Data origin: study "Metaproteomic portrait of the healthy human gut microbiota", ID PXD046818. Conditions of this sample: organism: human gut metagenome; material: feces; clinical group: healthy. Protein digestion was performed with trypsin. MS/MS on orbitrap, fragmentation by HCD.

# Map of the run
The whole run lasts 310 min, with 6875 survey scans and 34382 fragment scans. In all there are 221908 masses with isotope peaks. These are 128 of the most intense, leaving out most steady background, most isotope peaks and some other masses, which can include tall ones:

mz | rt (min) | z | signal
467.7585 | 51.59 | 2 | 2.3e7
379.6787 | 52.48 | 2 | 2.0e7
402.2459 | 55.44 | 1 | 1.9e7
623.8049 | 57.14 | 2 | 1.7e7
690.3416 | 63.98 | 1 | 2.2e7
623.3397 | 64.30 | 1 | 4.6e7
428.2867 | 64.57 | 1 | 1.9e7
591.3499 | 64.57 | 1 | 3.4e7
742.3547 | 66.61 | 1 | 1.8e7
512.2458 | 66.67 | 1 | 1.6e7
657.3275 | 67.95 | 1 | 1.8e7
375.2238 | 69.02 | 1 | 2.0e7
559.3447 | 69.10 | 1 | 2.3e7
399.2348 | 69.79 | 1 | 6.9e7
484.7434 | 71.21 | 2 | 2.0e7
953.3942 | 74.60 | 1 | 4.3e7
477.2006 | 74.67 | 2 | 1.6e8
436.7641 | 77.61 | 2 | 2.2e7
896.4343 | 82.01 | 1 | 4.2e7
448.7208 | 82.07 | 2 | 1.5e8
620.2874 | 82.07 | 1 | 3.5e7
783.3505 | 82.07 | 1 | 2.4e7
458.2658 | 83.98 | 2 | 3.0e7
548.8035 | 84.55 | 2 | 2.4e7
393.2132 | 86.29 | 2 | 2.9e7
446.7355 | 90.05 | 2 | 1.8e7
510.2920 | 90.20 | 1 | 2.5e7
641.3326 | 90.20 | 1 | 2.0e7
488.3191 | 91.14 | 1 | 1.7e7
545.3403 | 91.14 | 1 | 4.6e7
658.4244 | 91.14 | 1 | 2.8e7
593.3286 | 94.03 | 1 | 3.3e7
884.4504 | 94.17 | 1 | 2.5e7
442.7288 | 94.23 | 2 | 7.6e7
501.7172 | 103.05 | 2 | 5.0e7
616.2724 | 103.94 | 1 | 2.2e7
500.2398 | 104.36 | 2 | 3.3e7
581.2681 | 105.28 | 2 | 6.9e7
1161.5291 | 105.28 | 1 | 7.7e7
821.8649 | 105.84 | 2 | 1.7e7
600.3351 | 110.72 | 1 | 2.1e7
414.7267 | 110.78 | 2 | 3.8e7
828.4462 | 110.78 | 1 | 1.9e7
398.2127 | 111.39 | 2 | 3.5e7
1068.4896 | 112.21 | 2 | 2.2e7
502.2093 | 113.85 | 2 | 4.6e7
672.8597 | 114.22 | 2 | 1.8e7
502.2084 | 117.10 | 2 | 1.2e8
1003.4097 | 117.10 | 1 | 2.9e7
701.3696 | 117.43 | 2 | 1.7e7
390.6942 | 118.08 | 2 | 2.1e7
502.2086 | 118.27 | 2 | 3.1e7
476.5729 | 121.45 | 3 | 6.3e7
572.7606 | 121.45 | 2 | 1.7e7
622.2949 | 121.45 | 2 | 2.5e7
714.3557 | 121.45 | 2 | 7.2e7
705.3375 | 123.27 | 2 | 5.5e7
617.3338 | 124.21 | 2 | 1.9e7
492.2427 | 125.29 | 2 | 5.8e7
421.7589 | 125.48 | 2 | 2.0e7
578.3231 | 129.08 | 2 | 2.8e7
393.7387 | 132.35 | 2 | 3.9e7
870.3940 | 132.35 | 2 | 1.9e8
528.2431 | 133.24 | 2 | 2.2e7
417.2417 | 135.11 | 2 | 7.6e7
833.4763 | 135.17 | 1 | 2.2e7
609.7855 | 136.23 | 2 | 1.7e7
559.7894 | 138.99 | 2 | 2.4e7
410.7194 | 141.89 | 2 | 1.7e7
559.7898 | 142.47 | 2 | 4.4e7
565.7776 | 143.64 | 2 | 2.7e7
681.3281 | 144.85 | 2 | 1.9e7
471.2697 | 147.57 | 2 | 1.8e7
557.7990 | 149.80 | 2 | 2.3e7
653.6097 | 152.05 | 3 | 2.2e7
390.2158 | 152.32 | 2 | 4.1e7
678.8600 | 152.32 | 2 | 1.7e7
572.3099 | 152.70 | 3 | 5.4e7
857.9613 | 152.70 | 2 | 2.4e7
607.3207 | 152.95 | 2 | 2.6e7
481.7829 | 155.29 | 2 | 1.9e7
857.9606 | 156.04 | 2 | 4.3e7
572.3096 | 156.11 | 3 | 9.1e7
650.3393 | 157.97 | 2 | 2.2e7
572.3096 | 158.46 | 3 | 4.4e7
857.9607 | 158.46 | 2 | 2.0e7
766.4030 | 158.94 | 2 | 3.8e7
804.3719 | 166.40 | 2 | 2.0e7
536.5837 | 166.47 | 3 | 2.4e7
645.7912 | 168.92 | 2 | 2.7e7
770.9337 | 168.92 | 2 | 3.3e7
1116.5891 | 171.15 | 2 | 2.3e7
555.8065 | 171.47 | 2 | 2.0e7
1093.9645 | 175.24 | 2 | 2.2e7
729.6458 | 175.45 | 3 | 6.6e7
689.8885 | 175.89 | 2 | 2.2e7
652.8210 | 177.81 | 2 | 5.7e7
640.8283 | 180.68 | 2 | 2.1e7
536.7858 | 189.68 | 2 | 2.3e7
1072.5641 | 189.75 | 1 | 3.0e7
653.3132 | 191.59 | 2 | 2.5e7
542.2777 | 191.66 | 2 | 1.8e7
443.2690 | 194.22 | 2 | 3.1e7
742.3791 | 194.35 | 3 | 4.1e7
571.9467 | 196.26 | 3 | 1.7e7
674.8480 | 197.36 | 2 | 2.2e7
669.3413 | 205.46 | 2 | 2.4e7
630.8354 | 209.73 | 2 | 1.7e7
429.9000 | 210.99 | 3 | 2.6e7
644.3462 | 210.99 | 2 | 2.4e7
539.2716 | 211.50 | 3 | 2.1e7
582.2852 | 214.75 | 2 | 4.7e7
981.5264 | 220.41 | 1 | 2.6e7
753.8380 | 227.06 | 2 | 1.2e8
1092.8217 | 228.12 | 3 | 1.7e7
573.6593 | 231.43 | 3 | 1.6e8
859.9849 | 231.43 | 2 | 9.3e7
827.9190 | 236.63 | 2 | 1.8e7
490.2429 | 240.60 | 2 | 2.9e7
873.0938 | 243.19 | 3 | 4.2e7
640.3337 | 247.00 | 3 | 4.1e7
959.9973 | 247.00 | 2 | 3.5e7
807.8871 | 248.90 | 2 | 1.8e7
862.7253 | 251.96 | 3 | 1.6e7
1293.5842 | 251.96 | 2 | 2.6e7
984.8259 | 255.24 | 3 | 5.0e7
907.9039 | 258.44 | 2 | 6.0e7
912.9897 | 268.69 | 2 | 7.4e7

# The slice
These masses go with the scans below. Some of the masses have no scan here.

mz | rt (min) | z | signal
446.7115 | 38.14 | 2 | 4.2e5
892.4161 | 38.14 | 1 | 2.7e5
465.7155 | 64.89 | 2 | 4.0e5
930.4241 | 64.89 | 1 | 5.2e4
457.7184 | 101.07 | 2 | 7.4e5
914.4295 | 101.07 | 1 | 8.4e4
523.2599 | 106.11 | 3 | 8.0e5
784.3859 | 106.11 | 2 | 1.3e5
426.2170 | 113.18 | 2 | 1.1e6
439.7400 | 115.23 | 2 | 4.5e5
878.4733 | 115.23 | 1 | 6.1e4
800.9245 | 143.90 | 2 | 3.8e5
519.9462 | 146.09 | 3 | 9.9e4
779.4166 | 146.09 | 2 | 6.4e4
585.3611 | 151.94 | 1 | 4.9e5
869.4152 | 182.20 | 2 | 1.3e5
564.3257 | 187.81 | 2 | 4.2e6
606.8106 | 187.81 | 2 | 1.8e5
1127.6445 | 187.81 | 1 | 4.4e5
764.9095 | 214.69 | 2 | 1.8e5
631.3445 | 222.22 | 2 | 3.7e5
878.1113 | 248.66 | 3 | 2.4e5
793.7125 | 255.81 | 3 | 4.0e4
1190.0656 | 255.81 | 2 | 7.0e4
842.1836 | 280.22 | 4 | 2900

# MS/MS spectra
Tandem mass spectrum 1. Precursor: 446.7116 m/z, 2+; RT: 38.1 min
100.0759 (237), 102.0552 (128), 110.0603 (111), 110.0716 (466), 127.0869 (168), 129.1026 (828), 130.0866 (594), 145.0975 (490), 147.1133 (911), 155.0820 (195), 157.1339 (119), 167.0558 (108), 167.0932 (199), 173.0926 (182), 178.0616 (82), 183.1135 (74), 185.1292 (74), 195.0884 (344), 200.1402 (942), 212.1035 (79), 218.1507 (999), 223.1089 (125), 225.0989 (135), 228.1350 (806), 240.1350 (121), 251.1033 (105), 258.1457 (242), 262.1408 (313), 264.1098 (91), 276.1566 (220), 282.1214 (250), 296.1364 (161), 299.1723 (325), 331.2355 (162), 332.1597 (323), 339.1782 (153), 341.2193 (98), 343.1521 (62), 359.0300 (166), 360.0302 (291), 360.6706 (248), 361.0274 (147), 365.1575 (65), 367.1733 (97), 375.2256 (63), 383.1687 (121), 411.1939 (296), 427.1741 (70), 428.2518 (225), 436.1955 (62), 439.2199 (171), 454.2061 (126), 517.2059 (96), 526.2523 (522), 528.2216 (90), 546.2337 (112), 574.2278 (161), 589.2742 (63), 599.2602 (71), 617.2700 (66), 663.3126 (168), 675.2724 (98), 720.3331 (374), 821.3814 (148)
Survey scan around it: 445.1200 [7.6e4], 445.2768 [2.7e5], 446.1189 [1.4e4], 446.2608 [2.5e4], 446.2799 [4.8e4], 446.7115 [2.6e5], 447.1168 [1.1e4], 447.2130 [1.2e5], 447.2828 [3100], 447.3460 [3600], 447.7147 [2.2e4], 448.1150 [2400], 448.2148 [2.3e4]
Interpreted peaks: {"Imm-E": 102.06, "Imm-H": 110.07, "y1-H2O": 129.10, "y1-NH3": 130.09, "a2": 145.10, "y1": 147.11, "b2-H2O": 155.08, "b2": 173.09, "b3-H2O": 212.10, "y2-H2O": 258.15, "internal-GHS-H2O": 264.11, "y2": 276.16, "internal-GHS": 282.12, "internal-TGH": 296.14, "y5^2": 332.16, "a4": 339.18, "y6^2": 360.67, "b4": 367.17, "internal-TGHS": 383.17, "y7^2": 411.19, "b5-H2O": 436.20, "y3": 439.22, "b5": 454.21, "internal-HSYE": 517.21, "y4": 526.25, "a6": 589.27, "b6-H2O": 599.26, "b6": 617.27, "y5": 663.31, "y6": 720.33, "y7": 821.38}
Candidate: ATGHSYEK
Probability correct: 0.99

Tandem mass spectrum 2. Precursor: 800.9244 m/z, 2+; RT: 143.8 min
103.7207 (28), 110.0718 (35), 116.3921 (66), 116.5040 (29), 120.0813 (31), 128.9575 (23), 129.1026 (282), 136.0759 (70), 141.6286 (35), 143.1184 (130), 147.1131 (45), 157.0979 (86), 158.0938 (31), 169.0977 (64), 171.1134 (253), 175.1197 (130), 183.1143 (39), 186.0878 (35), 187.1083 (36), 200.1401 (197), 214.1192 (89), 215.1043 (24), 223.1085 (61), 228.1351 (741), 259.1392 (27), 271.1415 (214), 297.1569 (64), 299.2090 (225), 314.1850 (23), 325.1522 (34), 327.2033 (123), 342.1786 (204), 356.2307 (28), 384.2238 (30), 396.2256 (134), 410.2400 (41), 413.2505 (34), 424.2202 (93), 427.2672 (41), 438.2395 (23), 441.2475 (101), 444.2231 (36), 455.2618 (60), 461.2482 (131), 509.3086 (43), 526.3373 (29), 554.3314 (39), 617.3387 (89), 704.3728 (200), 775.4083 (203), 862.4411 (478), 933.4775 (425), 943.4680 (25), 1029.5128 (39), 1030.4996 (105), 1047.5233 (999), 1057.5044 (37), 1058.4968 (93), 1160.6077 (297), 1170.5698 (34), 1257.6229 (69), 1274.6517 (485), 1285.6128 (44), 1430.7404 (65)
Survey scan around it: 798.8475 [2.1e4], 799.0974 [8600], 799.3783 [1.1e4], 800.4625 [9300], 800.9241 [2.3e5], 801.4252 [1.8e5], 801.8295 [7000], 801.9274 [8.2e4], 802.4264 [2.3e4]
Interpreted peaks: {"internal-GV-CO": 129.10, "a2": 143.12, "internal-GV": 157.10, "y1-NH3": 158.09, "b2": 171.11, "y1": 175.12, "internal-NA": 186.09, "a3": 200.14, "internal-VN": 214.12, "b3": 228.14, "y2-NH3": 259.14, "internal-GVN": 271.14, "a4": 299.21, "b4": 327.20, "internal-NIN": 342.18, "internal-GVNI": 384.22, "a5": 413.25, "b5-NH3": 424.22, "b5": 441.25, "y5-NH3": 444.22, "y5": 461.25, "a6": 526.34, "b6": 554.33, "y7": 617.34, "y8": 704.37, "y9": 775.41, "y10": 862.44, "y11": 933.48, "y12-H2O": 1029.51, "y12-NH3": 1030.50, "y12": 1047.52, "y13": 1160.61, "y14-NH3": 1257.62, "y14": 1274.65, "y16": 1430.74}
Candidate: VAGVNINASASGVGGATR
Probability correct: 0.99

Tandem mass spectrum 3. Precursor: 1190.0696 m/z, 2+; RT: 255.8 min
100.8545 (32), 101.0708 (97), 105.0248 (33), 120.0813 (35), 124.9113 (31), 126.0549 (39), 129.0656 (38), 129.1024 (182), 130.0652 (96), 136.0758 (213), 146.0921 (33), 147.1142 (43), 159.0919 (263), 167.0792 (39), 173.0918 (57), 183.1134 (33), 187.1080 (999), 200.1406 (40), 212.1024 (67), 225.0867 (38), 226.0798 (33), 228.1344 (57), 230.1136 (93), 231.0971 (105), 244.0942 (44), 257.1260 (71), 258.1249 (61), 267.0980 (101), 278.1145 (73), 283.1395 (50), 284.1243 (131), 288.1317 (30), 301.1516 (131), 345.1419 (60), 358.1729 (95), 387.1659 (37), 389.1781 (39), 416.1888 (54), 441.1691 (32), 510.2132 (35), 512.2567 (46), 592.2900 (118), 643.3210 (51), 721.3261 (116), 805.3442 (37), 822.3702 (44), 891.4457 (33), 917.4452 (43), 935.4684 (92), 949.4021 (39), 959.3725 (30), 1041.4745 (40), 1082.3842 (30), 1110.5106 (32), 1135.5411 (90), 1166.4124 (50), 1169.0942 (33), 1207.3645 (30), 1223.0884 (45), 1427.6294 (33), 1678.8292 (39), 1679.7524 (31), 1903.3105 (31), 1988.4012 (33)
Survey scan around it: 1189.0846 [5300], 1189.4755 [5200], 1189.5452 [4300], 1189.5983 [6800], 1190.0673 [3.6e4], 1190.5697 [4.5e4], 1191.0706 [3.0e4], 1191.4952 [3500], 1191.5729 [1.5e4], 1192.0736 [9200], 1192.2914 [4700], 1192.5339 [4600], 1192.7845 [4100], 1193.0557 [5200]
Interpreted peaks: {"Imm-Q": 101.07, "Imm-Y": 136.08, "Imm-W": 159.09, "internal-AT": 173.09, "y2": 187.11, "internal-QV-CO": 200.14, "internal-NP": 212.10, "internal-QV": 228.13, "internal-TQ": 230.11, "internal-ET": 231.10, "internal-EN": 244.09, "internal-QQ": 257.13, "internal-AW": 258.12, "b2": 278.11, "y3-H2O": 283.14, "y3-NH3": 284.12, "y3": 301.15, "internal-TEN": 345.14, "internal-TQQ": 358.17, "internal-EAW": 387.17, "b3-NH3": 389.18, "b4": 592.29, "b5": 721.33, "b6-NH3": 805.34, "b6": 822.37, "b7-H2O": 917.45, "b7": 935.47, "y10-NH3": 1041.47, "b9": 1135.54, "y13-NH3": 1427.63}
Candidate: YNKWETIEAWTQQVATENPA
Probability correct: 0.90

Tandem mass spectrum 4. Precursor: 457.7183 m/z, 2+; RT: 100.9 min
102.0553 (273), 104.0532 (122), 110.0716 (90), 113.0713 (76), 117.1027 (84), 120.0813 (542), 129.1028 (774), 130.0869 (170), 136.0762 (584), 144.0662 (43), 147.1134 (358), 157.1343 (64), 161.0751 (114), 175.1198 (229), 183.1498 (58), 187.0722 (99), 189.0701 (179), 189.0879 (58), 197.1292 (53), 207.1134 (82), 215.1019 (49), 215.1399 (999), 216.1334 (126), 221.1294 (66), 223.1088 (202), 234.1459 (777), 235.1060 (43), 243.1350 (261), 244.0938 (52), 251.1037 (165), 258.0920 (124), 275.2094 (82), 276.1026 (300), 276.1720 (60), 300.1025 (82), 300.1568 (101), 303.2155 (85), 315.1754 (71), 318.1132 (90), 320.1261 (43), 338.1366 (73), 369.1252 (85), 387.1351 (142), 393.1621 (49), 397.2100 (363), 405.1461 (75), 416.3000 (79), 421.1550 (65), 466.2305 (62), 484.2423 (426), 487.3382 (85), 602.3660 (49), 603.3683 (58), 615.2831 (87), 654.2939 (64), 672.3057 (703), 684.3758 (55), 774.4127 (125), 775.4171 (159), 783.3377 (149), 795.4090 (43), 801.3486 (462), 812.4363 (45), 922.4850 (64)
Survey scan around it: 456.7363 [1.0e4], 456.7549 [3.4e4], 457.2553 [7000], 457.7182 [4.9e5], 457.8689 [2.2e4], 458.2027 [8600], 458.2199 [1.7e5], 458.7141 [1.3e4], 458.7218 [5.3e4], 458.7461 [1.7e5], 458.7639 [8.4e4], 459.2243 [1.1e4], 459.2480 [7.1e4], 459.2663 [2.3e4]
Interpreted peaks: {"Imm-E": 102.06, "Imm-M": 104.05, "y1-H2O": 129.10, "y1-NH3": 130.09, "Imm-Y": 136.08, "y1": 147.11, "internal-GM-CO": 161.08, "internal-EG": 187.07, "internal-GM": 189.07, "a2": 215.14, "y2-H2O": 216.13, "internal-SY-CO": 223.11, "y2": 234.15, "b2": 243.14, "internal-SY": 251.10, "internal-GMS-H2O": 258.09, "internal-GMS": 276.10, "internal-EGM-H2O": 300.10, "b3": 300.16, "internal-EGM": 318.11, "internal-SYS-H2O": 320.13, "internal-SYS": 338.14, "y3": 397.21, "internal-EGMS": 405.15, "y4-H2O": 466.23, "y4": 484.24, "y5": 615.28, "y6-H2O": 654.29, "y6": 672.31, "y7-H2O": 783.34, "y7": 801.35}
Candidate: LEGMSYSK
Probability correct: 0.99

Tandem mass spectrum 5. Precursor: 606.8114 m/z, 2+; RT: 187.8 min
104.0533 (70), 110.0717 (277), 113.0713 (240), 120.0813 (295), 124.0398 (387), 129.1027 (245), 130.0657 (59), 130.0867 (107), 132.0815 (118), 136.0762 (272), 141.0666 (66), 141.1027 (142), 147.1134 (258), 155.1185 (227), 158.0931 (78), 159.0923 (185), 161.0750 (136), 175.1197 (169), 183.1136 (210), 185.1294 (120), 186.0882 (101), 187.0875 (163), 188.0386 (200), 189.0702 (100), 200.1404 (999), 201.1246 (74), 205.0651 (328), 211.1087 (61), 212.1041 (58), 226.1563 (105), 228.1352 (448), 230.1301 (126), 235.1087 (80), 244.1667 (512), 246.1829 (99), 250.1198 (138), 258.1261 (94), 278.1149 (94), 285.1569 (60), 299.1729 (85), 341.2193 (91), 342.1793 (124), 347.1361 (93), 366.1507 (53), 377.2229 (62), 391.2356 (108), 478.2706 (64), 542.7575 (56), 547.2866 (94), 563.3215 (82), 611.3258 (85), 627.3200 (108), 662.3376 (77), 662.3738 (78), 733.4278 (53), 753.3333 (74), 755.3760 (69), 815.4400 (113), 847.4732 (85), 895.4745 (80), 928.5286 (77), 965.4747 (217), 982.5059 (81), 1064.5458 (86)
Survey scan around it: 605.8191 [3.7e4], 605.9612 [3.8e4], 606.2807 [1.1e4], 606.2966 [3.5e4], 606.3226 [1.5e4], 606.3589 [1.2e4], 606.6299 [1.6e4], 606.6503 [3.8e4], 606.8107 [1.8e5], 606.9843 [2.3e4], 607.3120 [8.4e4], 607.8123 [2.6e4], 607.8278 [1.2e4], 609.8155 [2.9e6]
Interpreted peaks: {"Imm-M": 104.05, "Imm-F": 120.08, "y1-H2O": 129.10, "y1-NH3": 130.09, "b2-CH4SO": 141.07, "y1": 147.11, "b2": 205.07, "y2": 246.18, "y3": 377.22, "y5": 611.33, "y8": 895.47}
Candidate: GM(ox)INAVSFMVK
Probability correct: 0.90

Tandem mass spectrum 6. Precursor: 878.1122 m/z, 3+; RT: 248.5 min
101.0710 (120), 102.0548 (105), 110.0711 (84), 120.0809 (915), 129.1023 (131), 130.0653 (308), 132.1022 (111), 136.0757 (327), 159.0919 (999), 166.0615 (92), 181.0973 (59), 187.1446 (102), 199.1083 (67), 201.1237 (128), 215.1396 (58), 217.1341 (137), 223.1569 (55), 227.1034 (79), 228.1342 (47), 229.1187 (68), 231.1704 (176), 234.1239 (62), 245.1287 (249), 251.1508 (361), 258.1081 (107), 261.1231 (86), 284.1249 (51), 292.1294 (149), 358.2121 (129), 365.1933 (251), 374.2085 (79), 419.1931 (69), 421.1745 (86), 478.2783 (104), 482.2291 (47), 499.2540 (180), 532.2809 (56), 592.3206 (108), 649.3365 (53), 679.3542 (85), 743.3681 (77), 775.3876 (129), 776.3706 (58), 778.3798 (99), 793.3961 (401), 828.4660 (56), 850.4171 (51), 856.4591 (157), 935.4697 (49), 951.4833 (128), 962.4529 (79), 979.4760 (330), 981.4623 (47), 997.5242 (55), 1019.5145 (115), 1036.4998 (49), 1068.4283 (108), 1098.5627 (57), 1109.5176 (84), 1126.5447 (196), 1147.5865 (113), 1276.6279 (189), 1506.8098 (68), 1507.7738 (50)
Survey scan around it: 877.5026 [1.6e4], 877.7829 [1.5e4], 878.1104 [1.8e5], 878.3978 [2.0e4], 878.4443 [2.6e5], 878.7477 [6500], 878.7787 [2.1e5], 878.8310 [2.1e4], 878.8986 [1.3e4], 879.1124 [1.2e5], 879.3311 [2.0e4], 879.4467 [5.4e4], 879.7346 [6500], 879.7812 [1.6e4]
Interpreted peaks: {"Imm-Q": 101.07, "Imm-E": 102.05, "Imm-H": 110.07, "Imm-F": 120.08, "y1": 132.10, "Imm-Y": 136.08, "Imm-W": 159.09, "internal-PE-CO": 199.11, "internal-EV-CO": 201.12, "internal-FP-CO": 217.13, "a2": 223.16, "internal-PE": 227.10, "internal-NL": 228.13, "internal-EV": 229.12, "y2": 231.17, "internal-FP": 245.13, "b2": 251.15, "internal-QE": 258.11, "internal-PEG": 284.12, "internal-YQ": 292.13, "internal-PFI": 358.21, "b3": 365.19, "internal-YQE": 421.17, "b4": 478.28, "internal-PEGSK": 499.25, "b5": 592.32, "internal-PFIYQ": 649.34, "b6": 679.35, "b7-H2O": 775.39, "b7-NH3": 776.37, "internal-PFIYQE": 778.38, "b7": 793.40, "a8": 951.48, "b8-NH3": 962.45, "b8": 979.48, "b9-NH3": 1109.52, "b9": 1126.54}
Candidate: LHNLNSNWFPEGSKPFIYQEVI
Probability correct: 0.90

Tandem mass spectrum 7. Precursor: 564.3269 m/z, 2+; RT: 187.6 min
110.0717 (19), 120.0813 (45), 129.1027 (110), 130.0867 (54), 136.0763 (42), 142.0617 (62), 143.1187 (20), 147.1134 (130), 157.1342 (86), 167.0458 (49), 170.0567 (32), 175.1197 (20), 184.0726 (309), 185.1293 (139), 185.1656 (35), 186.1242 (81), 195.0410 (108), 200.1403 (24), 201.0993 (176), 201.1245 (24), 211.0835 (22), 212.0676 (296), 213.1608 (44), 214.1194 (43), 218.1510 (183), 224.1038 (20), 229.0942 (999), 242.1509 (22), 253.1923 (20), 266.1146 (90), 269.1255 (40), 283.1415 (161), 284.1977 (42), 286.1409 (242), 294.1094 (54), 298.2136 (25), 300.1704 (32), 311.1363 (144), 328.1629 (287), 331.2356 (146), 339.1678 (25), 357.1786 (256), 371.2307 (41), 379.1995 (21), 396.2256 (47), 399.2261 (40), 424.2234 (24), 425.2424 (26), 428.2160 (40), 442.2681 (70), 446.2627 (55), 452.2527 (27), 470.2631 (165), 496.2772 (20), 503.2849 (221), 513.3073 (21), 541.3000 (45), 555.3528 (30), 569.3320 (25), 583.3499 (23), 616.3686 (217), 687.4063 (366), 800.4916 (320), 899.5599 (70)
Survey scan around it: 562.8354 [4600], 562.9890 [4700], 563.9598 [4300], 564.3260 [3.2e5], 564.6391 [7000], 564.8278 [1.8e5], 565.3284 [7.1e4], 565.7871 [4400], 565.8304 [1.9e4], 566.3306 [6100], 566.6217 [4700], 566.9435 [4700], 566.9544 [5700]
Interpreted peaks: {"y1-H2O": 129.10, "y1-NH3": 130.09, "y1": 147.11, "internal-LA-CO": 157.13, "internal-LA": 185.13, "internal-VL-CO": 185.17, "internal-NV-CO": 186.12, "y2-H2O": 200.14, "a2": 201.10, "y2-NH3": 201.12, "b2-H2O": 211.08, "b2-NH3": 212.07, "internal-VL": 213.16, "internal-NV": 214.12, "y2": 218.15, "b2": 229.09, "internal-ALG": 242.15, "internal-VLA": 284.20, "internal-LGD": 286.14, "internal-LAL": 298.21, "a3": 300.17, "b3-NH3": 311.14, "b3": 328.16, "y3": 331.24, "internal-ALGD": 357.18, "internal-LGDL": 399.23, "b4-NH3": 424.22, "y4": 446.26, "y5": 503.28, "y6": 616.37, "y7": 687.41, "y8": 800.49, "y9": 899.56}
Candidate: NNVLALGDLAK
Probability correct: 0.99

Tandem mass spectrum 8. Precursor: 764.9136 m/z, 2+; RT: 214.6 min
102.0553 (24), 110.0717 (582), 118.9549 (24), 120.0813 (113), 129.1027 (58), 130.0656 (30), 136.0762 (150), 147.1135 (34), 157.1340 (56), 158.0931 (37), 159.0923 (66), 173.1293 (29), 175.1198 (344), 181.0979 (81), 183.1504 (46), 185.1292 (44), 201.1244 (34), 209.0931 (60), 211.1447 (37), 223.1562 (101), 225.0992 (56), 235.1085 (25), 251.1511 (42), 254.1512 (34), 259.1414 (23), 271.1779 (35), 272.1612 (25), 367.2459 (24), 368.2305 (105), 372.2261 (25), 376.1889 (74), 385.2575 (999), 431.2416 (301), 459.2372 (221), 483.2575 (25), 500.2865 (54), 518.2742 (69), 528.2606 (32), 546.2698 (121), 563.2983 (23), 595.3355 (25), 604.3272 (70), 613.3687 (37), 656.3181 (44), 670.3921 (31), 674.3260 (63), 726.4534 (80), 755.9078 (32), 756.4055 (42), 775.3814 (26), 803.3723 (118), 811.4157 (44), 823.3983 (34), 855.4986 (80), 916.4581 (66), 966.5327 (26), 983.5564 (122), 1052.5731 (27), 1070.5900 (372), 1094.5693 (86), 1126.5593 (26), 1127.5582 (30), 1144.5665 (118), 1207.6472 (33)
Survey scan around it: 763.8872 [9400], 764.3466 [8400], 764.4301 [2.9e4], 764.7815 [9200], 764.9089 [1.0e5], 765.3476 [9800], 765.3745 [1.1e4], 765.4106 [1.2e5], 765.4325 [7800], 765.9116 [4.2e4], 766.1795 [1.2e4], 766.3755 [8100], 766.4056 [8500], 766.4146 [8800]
Interpreted peaks: {"Imm-E": 102.06, "Imm-H": 110.07, "y1-NH3": 158.09, "y1": 175.12, "a2": 181.10, "internal-PL-CO": 183.15, "b2": 209.09, "internal-PL": 211.14, "internal-LH-CO": 223.16, "internal-HS": 225.10, "internal-LH": 251.15, "y2-NH3": 271.18, "y3-H2O": 367.25, "y3-NH3": 368.23, "y3": 385.26, "a4": 431.24, "b4": 459.24, "y4-NH3": 483.26, "y4": 500.29, "a5": 518.27, "b5-H2O": 528.26, "b5": 546.27, "internal-PLHSQ": 563.30, "y10^2": 604.33, "y5": 613.37, "b6-H2O": 656.32, "b6": 674.33, "y6": 726.45, "prec-H2O^2": 755.91, "prec-NH3^2": 756.41, "a7": 775.38, "b7": 803.37, "y7": 855.50, "b8": 916.46, "y8-NH3": 966.53, "y8": 983.56, "y9-H2O": 1052.57, "y9": 1070.59, "b10-H2O": 1126.56, "b10-H2O iso1": 1127.56, "b10": 1144.57, "y10": 1207.65}
Candidate: (pyro)-QPLHSQELLDPLR
Probability correct: 0.99

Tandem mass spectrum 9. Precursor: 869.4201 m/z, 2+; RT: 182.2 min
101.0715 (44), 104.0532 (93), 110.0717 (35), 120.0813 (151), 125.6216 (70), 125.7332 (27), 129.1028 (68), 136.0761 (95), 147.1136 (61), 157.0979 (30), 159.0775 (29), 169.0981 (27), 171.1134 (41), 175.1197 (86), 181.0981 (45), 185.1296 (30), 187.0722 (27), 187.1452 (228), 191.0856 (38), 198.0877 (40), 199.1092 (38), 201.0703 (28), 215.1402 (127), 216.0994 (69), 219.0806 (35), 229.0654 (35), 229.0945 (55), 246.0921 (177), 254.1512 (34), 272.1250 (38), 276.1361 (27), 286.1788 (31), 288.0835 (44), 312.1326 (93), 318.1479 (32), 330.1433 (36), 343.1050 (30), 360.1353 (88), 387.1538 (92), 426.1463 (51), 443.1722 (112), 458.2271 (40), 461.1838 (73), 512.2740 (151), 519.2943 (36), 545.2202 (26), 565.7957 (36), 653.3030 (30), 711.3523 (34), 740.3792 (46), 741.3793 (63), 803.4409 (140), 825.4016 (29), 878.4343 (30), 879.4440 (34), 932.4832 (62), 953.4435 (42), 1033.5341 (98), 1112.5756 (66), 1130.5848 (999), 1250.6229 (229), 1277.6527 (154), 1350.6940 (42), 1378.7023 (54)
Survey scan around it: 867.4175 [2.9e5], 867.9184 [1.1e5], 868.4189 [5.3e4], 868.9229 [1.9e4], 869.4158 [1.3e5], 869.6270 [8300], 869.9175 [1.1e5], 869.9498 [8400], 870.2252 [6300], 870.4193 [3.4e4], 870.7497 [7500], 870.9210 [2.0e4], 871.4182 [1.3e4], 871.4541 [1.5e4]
Interpreted peaks: {"Imm-M": 104.05, "Imm-F": 120.08, "internal-EG-CO": 159.08, "internal-GL": 171.11, "y1": 175.12, "internal-PT-H2O": 181.10, "internal-EG": 187.07, "internal-NT-H2O": 198.09, "internal-PT": 199.11, "internal-NT": 216.10, "b2-NH3": 229.07, "internal-NN": 229.09, "b2": 246.09, "internal-NNT-H2O": 312.13, "internal-NNT": 330.14, "b3-NH3": 343.11, "b3": 360.14, "b4-H2O": 443.17, "y9-NH3^2": 458.23, "b4": 461.18, "y5": 519.29, "y11^2": 565.80, "y8": 803.44, "y9": 932.48, "y10": 1033.53, "y11-H2O": 1112.58, "y11": 1130.58, "y12": 1277.65, "y13": 1378.70}
Candidate: MNNTFPTEGNLSGLSR
Probability correct: 0.99

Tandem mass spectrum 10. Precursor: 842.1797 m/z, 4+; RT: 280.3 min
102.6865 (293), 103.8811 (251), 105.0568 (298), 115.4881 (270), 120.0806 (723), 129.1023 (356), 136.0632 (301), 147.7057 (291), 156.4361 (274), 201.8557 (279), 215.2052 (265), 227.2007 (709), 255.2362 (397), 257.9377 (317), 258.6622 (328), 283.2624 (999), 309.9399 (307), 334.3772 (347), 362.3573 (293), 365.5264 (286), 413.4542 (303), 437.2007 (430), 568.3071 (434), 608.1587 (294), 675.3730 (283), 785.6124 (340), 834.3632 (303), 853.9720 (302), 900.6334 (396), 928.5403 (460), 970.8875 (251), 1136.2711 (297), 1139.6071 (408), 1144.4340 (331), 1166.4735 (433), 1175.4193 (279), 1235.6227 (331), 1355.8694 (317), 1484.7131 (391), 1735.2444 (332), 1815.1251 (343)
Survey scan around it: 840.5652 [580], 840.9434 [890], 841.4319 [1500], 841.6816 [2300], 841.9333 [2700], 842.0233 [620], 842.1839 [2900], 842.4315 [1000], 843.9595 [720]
Interpreted peaks: none
Candidate: unidentified

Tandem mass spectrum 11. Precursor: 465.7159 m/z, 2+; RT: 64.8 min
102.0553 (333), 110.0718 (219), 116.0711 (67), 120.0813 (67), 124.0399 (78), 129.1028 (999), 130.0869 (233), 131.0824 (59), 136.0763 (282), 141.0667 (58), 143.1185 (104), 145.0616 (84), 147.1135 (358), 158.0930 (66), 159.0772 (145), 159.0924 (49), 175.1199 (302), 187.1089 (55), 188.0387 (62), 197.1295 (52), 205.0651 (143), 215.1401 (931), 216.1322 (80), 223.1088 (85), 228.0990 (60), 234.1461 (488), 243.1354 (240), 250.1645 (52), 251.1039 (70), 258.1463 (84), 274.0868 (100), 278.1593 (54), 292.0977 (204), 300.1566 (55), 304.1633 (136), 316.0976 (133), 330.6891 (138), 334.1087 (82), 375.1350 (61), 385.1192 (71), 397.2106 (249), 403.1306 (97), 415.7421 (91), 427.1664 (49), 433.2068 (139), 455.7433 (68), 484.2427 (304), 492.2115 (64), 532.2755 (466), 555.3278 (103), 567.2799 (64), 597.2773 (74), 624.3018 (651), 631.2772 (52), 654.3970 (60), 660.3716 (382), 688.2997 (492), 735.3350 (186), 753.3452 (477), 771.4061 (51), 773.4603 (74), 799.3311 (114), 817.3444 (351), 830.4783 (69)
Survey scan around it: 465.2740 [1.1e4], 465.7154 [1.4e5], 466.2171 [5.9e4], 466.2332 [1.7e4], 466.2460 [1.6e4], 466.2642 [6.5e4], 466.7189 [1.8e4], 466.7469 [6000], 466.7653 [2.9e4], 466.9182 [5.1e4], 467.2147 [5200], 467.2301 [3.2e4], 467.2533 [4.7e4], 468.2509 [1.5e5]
Compared with scan 4, this peptide measures about 16.00 Da heavier. Recurring here: scan 4's b2, b3, y1, y2, y3 and y4. Moved by the same mass: scan 4's y5 to 631.28, y6 to 688.30, y7 to 817.34.
Interpreted peaks: {"Imm-E": 102.06, "y1-H2O": 129.10, "y1-NH3": 130.09, "Imm-Y": 136.08, "y1": 147.11, "a2": 215.14, "y2-H2O": 216.13, "y2": 234.15, "b2": 243.14, "internal-GM(ox)S-H2O": 274.09, "internal-GM(ox)S": 292.10, "b3": 300.16, "internal-EGM(ox)-H2O": 316.10, "internal-EGM(ox)": 334.11, "y3": 397.21, "y4": 484.24, "y5-CH4SO": 567.28, "y6-CH4SO": 624.30, "y5": 631.28, "y6": 688.30, "y7-CH4SO": 753.35, "y7-H2O": 799.33, "y7": 817.34}
Candidate: LEGM(ox)SYSK
Probability correct: 0.99

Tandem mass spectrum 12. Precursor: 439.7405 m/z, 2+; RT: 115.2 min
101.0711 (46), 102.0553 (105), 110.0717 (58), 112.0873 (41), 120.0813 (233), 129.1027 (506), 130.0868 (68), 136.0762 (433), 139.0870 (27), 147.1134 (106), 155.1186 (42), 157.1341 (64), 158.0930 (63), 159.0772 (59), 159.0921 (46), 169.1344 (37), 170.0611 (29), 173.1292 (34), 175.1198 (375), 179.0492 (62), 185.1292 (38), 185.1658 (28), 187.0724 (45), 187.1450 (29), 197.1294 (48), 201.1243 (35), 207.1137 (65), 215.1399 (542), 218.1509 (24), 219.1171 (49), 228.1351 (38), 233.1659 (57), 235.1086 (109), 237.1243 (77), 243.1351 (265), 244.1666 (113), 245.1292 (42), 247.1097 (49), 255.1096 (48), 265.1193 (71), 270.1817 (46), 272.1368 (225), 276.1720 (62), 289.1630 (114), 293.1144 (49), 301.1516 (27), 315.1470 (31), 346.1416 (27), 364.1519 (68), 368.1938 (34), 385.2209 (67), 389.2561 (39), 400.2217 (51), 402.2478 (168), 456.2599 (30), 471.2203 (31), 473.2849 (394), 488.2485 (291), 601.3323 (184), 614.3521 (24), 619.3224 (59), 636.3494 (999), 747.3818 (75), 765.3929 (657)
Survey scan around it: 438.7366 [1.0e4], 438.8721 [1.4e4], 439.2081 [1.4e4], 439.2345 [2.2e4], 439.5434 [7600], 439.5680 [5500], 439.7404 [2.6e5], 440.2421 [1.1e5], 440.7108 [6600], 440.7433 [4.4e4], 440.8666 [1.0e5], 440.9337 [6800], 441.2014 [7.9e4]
Interpreted peaks: {"Imm-E": 102.06, "Imm-R-NH3": 112.09, "Imm-Y": 136.08, "internal-AI-CO": 157.13, "y1-NH3": 158.09, "y1": 175.12, "internal-AI": 185.13, "internal-YA-CO": 207.11, "a2": 215.14, "internal-IN": 228.14, "internal-YA": 235.11, "b2": 243.14, "internal-EY-CO": 265.12, "y2-NH3": 272.14, "y2": 289.16, "internal-EY": 293.11, "internal-EYA-H2O": 346.14, "internal-EYA": 364.15, "y3-NH3": 385.22, "y3": 402.25, "y4-NH3": 456.26, "y4": 473.28, "y5-NH3": 619.32, "y5": 636.35, "y6-H2O": 747.38, "y6": 765.39}
Candidate: IEYAINR
Probability correct: 0.99

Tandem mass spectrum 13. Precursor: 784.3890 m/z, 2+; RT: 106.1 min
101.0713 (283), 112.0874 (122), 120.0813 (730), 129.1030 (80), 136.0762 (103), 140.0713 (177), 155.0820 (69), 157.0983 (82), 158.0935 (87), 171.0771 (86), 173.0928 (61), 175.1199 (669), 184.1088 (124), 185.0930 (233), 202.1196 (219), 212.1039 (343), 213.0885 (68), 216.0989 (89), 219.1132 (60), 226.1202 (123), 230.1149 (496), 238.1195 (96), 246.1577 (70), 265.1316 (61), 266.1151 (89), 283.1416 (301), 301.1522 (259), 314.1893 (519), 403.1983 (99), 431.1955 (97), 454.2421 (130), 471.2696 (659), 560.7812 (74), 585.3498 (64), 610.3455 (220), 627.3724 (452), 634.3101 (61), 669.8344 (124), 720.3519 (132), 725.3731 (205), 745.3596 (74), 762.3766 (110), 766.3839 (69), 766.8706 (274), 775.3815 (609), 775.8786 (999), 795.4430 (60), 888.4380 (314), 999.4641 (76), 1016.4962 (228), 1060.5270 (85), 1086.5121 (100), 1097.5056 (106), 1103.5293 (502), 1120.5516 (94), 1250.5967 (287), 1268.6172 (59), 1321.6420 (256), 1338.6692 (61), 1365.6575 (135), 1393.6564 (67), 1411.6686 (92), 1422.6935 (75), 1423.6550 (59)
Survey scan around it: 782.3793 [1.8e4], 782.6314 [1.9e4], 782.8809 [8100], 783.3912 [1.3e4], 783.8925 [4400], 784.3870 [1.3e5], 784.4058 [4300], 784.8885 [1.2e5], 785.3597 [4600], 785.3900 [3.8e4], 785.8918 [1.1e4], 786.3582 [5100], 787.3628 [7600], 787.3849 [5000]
Interpreted peaks: {"a1": 101.07, "Imm-R-NH3": 112.09, "Imm-F": 120.08, "Imm-Y": 136.08, "internal-TA-H2O": 155.08, "y1-NH3": 158.09, "internal-TA": 173.09, "y1": 175.12, "a2": 202.12, "b2-H2O": 212.10, "b2-NH3": 213.09, "internal-SQ": 216.10, "internal-AF": 219.11, "internal-PQ": 226.12, "b2": 230.11, "y2": 246.16, "b3-H2O": 283.14, "b3": 301.15, "b4-NH3": 431.20, "y4-NH3": 454.24, "y4": 471.27, "y9^2": 560.78, "y5-NH3": 610.35, "y5": 627.37, "y10^2": 634.31, "y11^2": 669.83, "y12^2": 720.35, "y6-NH3": 725.37, "prec-H2O^2": 775.38, "prec-NH3^2": 775.88, "y7-NH3": 888.44, "y8-NH3": 1016.50, "b9": 1097.51, "y9-NH3": 1103.53, "y9": 1120.55, "y10-NH3": 1250.60, "y11-NH3": 1321.64, "y11": 1338.67, "a12": 1365.66, "b12": 1393.66, "y12-NH3": 1422.69}
Candidate: QTAFSQYDRPQAR
Probability correct: 0.99

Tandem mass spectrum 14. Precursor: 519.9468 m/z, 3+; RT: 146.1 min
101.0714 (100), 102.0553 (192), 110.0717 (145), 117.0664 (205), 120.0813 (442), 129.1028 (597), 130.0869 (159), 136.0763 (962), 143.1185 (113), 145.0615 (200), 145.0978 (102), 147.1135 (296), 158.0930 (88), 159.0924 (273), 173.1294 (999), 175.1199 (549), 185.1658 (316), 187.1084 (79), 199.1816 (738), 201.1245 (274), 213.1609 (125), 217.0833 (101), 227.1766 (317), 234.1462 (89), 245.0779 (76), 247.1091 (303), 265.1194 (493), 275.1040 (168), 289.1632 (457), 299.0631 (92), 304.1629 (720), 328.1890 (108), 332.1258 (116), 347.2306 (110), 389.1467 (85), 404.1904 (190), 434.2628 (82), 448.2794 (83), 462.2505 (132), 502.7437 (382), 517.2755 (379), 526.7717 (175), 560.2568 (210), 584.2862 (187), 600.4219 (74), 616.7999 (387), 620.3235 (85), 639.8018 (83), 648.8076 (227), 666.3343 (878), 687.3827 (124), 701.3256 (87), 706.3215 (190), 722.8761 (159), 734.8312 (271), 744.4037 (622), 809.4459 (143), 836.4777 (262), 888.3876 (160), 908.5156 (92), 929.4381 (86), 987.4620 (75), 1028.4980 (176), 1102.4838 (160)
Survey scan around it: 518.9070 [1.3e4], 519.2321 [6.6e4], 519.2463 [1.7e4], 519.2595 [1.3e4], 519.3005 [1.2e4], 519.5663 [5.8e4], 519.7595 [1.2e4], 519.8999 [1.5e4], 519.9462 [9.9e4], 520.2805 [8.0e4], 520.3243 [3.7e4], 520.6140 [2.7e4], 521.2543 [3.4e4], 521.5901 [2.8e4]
Interpreted peaks: {"Imm-E": 102.06, "y1-NH3": 158.09, "y1": 175.12, "a2": 199.18, "b2": 227.18, "y2": 304.16, "internal-VID": 328.19, "y8^2": 502.74, "y9^2": 560.26, "y10^2": 616.80, "y11^2": 666.33, "y12^2": 722.88, "y7-NH3": 888.39, "y8-NH3": 987.46, "y9-NH3": 1102.48}
Candidate: IIVIDVSENRDER
Probability correct: 0.99

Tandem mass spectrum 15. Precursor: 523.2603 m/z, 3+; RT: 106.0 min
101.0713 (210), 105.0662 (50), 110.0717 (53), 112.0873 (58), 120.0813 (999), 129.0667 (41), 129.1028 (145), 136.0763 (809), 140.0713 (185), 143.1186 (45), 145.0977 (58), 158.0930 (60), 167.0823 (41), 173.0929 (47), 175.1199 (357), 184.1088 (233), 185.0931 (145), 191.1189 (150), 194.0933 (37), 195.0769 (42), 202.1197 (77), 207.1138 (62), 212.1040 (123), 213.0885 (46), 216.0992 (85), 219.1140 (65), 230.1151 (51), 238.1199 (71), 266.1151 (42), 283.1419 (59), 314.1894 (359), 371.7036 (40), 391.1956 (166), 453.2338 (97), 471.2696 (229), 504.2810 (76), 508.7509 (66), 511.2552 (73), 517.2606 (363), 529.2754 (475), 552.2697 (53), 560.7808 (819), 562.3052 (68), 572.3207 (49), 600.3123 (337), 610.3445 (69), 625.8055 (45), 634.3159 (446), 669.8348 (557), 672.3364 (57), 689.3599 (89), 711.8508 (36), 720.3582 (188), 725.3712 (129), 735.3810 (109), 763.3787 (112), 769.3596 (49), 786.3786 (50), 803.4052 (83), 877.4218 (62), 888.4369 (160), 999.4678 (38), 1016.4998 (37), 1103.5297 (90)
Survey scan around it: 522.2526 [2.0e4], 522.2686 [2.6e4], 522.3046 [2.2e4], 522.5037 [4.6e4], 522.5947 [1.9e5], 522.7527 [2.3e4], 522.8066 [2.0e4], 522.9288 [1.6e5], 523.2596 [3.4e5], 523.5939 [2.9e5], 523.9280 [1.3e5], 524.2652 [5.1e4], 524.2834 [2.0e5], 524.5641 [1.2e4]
Same neutral mass as scan 13, at another charge and at about the same time. The peaks in common include that scan's b2, y1, y4, y9^2, y10^2, y11^2 and y12^2.
Interpreted peaks: {"a1": 101.07, "Imm-R-NH3": 112.09, "Imm-F": 120.08, "Imm-Y": 136.08, "internal-TA-CO": 145.10, "y1-NH3": 158.09, "internal-TA": 173.09, "y1": 175.12, "internal-AF-CO": 191.12, "a2": 202.12, "b2-H2O": 212.10, "b2-NH3": 213.09, "internal-SQ": 216.10, "internal-AF": 219.11, "b2": 230.12, "b3-H2O": 283.14, "y5^2": 314.19, "y6^2": 371.70, "y7^2": 453.23, "y4": 471.27, "y8-NH3^2": 508.75, "y8^2": 517.26, "y9-NH3^2": 552.27, "y9^2": 560.78, "y5-NH3": 610.34, "y10-NH3^2": 625.81, "y10^2": 634.32, "y11^2": 669.83, "y12-NH3^2": 711.85, "y12^2": 720.36, "y6-NH3": 725.37, "y7-NH3": 888.44, "y8-NH3": 1016.50, "y9-NH3": 1103.53}
Candidate: QTAFSQYDRPQAR
Probability correct: 0.99

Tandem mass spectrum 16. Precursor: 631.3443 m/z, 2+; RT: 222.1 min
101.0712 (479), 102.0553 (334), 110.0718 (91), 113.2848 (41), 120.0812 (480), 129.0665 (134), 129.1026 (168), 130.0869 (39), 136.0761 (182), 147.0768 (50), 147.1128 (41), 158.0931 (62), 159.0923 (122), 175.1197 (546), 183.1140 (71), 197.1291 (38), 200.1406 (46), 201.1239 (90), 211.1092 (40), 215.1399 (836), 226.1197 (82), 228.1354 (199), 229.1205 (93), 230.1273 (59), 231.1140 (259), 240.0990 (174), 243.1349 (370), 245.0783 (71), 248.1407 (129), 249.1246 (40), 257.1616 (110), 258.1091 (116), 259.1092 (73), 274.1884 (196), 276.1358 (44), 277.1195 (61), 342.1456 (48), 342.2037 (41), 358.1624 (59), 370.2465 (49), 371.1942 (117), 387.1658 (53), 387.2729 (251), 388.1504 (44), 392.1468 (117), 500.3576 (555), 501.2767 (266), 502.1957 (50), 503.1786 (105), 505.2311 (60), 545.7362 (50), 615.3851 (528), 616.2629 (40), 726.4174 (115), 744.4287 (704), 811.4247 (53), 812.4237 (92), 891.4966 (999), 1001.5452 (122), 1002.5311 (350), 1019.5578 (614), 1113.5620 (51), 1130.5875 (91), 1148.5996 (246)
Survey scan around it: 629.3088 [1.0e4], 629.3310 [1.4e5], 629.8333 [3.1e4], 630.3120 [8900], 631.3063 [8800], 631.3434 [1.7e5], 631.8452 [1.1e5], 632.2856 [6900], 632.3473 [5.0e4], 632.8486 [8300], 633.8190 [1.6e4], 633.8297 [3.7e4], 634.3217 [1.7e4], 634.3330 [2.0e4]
Interpreted peaks: {"Imm-Q": 101.07, "Imm-E": 102.06, "Imm-F": 120.08, "y1-NH3": 158.09, "y1": 175.12, "internal-DL-CO": 201.12, "a2": 215.14, "internal-DL": 229.12, "internal-EQ-H2O": 240.10, "b2": 243.13, "internal-ED": 245.08, "internal-QF-CO": 248.14, "internal-FE-CO": 249.12, "y2-NH3": 257.16, "internal-EQ": 258.11, "internal-FE-H2O": 259.11, "y2": 274.19, "internal-QF": 276.14, "internal-FE": 277.12, "internal-DLL": 342.20, "internal-EDL": 358.16, "y3-NH3": 370.25, "b3": 371.19, "y3": 387.27, "internal-FED": 392.15, "y4": 500.36, "y8-H2O^2": 501.28, "internal-FEDL": 505.23, "y5": 615.39, "y6-H2O": 726.42, "y6": 744.43, "y7": 891.50, "y8-H2O": 1001.55, "y8-NH3": 1002.53, "y8": 1019.56, "y9-H2O": 1130.59, "y9": 1148.60}
Candidate: LEQFEDLLVR
Probability correct: 0.50
Other possibilities: IEQFEDLLVR - 0.50
These differ only by I and L, which have the same mass.

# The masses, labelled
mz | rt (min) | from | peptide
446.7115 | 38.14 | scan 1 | ATGHSYEK
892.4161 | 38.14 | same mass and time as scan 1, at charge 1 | ATGHSYEK
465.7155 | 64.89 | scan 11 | LEGM(ox)SYSK
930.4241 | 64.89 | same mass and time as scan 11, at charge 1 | LEGM(ox)SYSK
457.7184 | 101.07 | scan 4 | LEGMSYSK
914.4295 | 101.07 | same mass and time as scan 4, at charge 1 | LEGMSYSK
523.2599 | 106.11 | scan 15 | QTAFSQYDRPQAR
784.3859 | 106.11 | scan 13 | QTAFSQYDRPQAR
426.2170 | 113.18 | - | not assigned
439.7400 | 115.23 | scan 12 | IEYAINR
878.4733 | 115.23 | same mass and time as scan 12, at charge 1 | IEYAINR
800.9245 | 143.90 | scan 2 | VAGVNINASASGVGGATR
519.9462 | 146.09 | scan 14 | IIVIDVSENRDER
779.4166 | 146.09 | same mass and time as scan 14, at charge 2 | IIVIDVSENRDER
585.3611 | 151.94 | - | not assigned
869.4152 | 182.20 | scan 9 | MNNTFPTEGNLSGLSR
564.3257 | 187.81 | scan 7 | NNVLALGDLAK
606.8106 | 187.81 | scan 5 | GM(ox)INAVSFMVK
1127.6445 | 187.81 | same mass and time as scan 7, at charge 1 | NNVLALGDLAK
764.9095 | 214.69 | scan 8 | (pyro)-QPLHSQELLDPLR
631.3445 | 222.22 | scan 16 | LEQFEDLLVR (I or L uncertain)
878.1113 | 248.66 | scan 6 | LHNLNSNWFPEGSKPFIYQEVI
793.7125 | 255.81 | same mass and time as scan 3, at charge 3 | YNKWETIEAWTQQVATENPA
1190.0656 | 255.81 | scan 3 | YNKWETIEAWTQQVATENPA
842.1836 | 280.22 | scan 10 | not assigned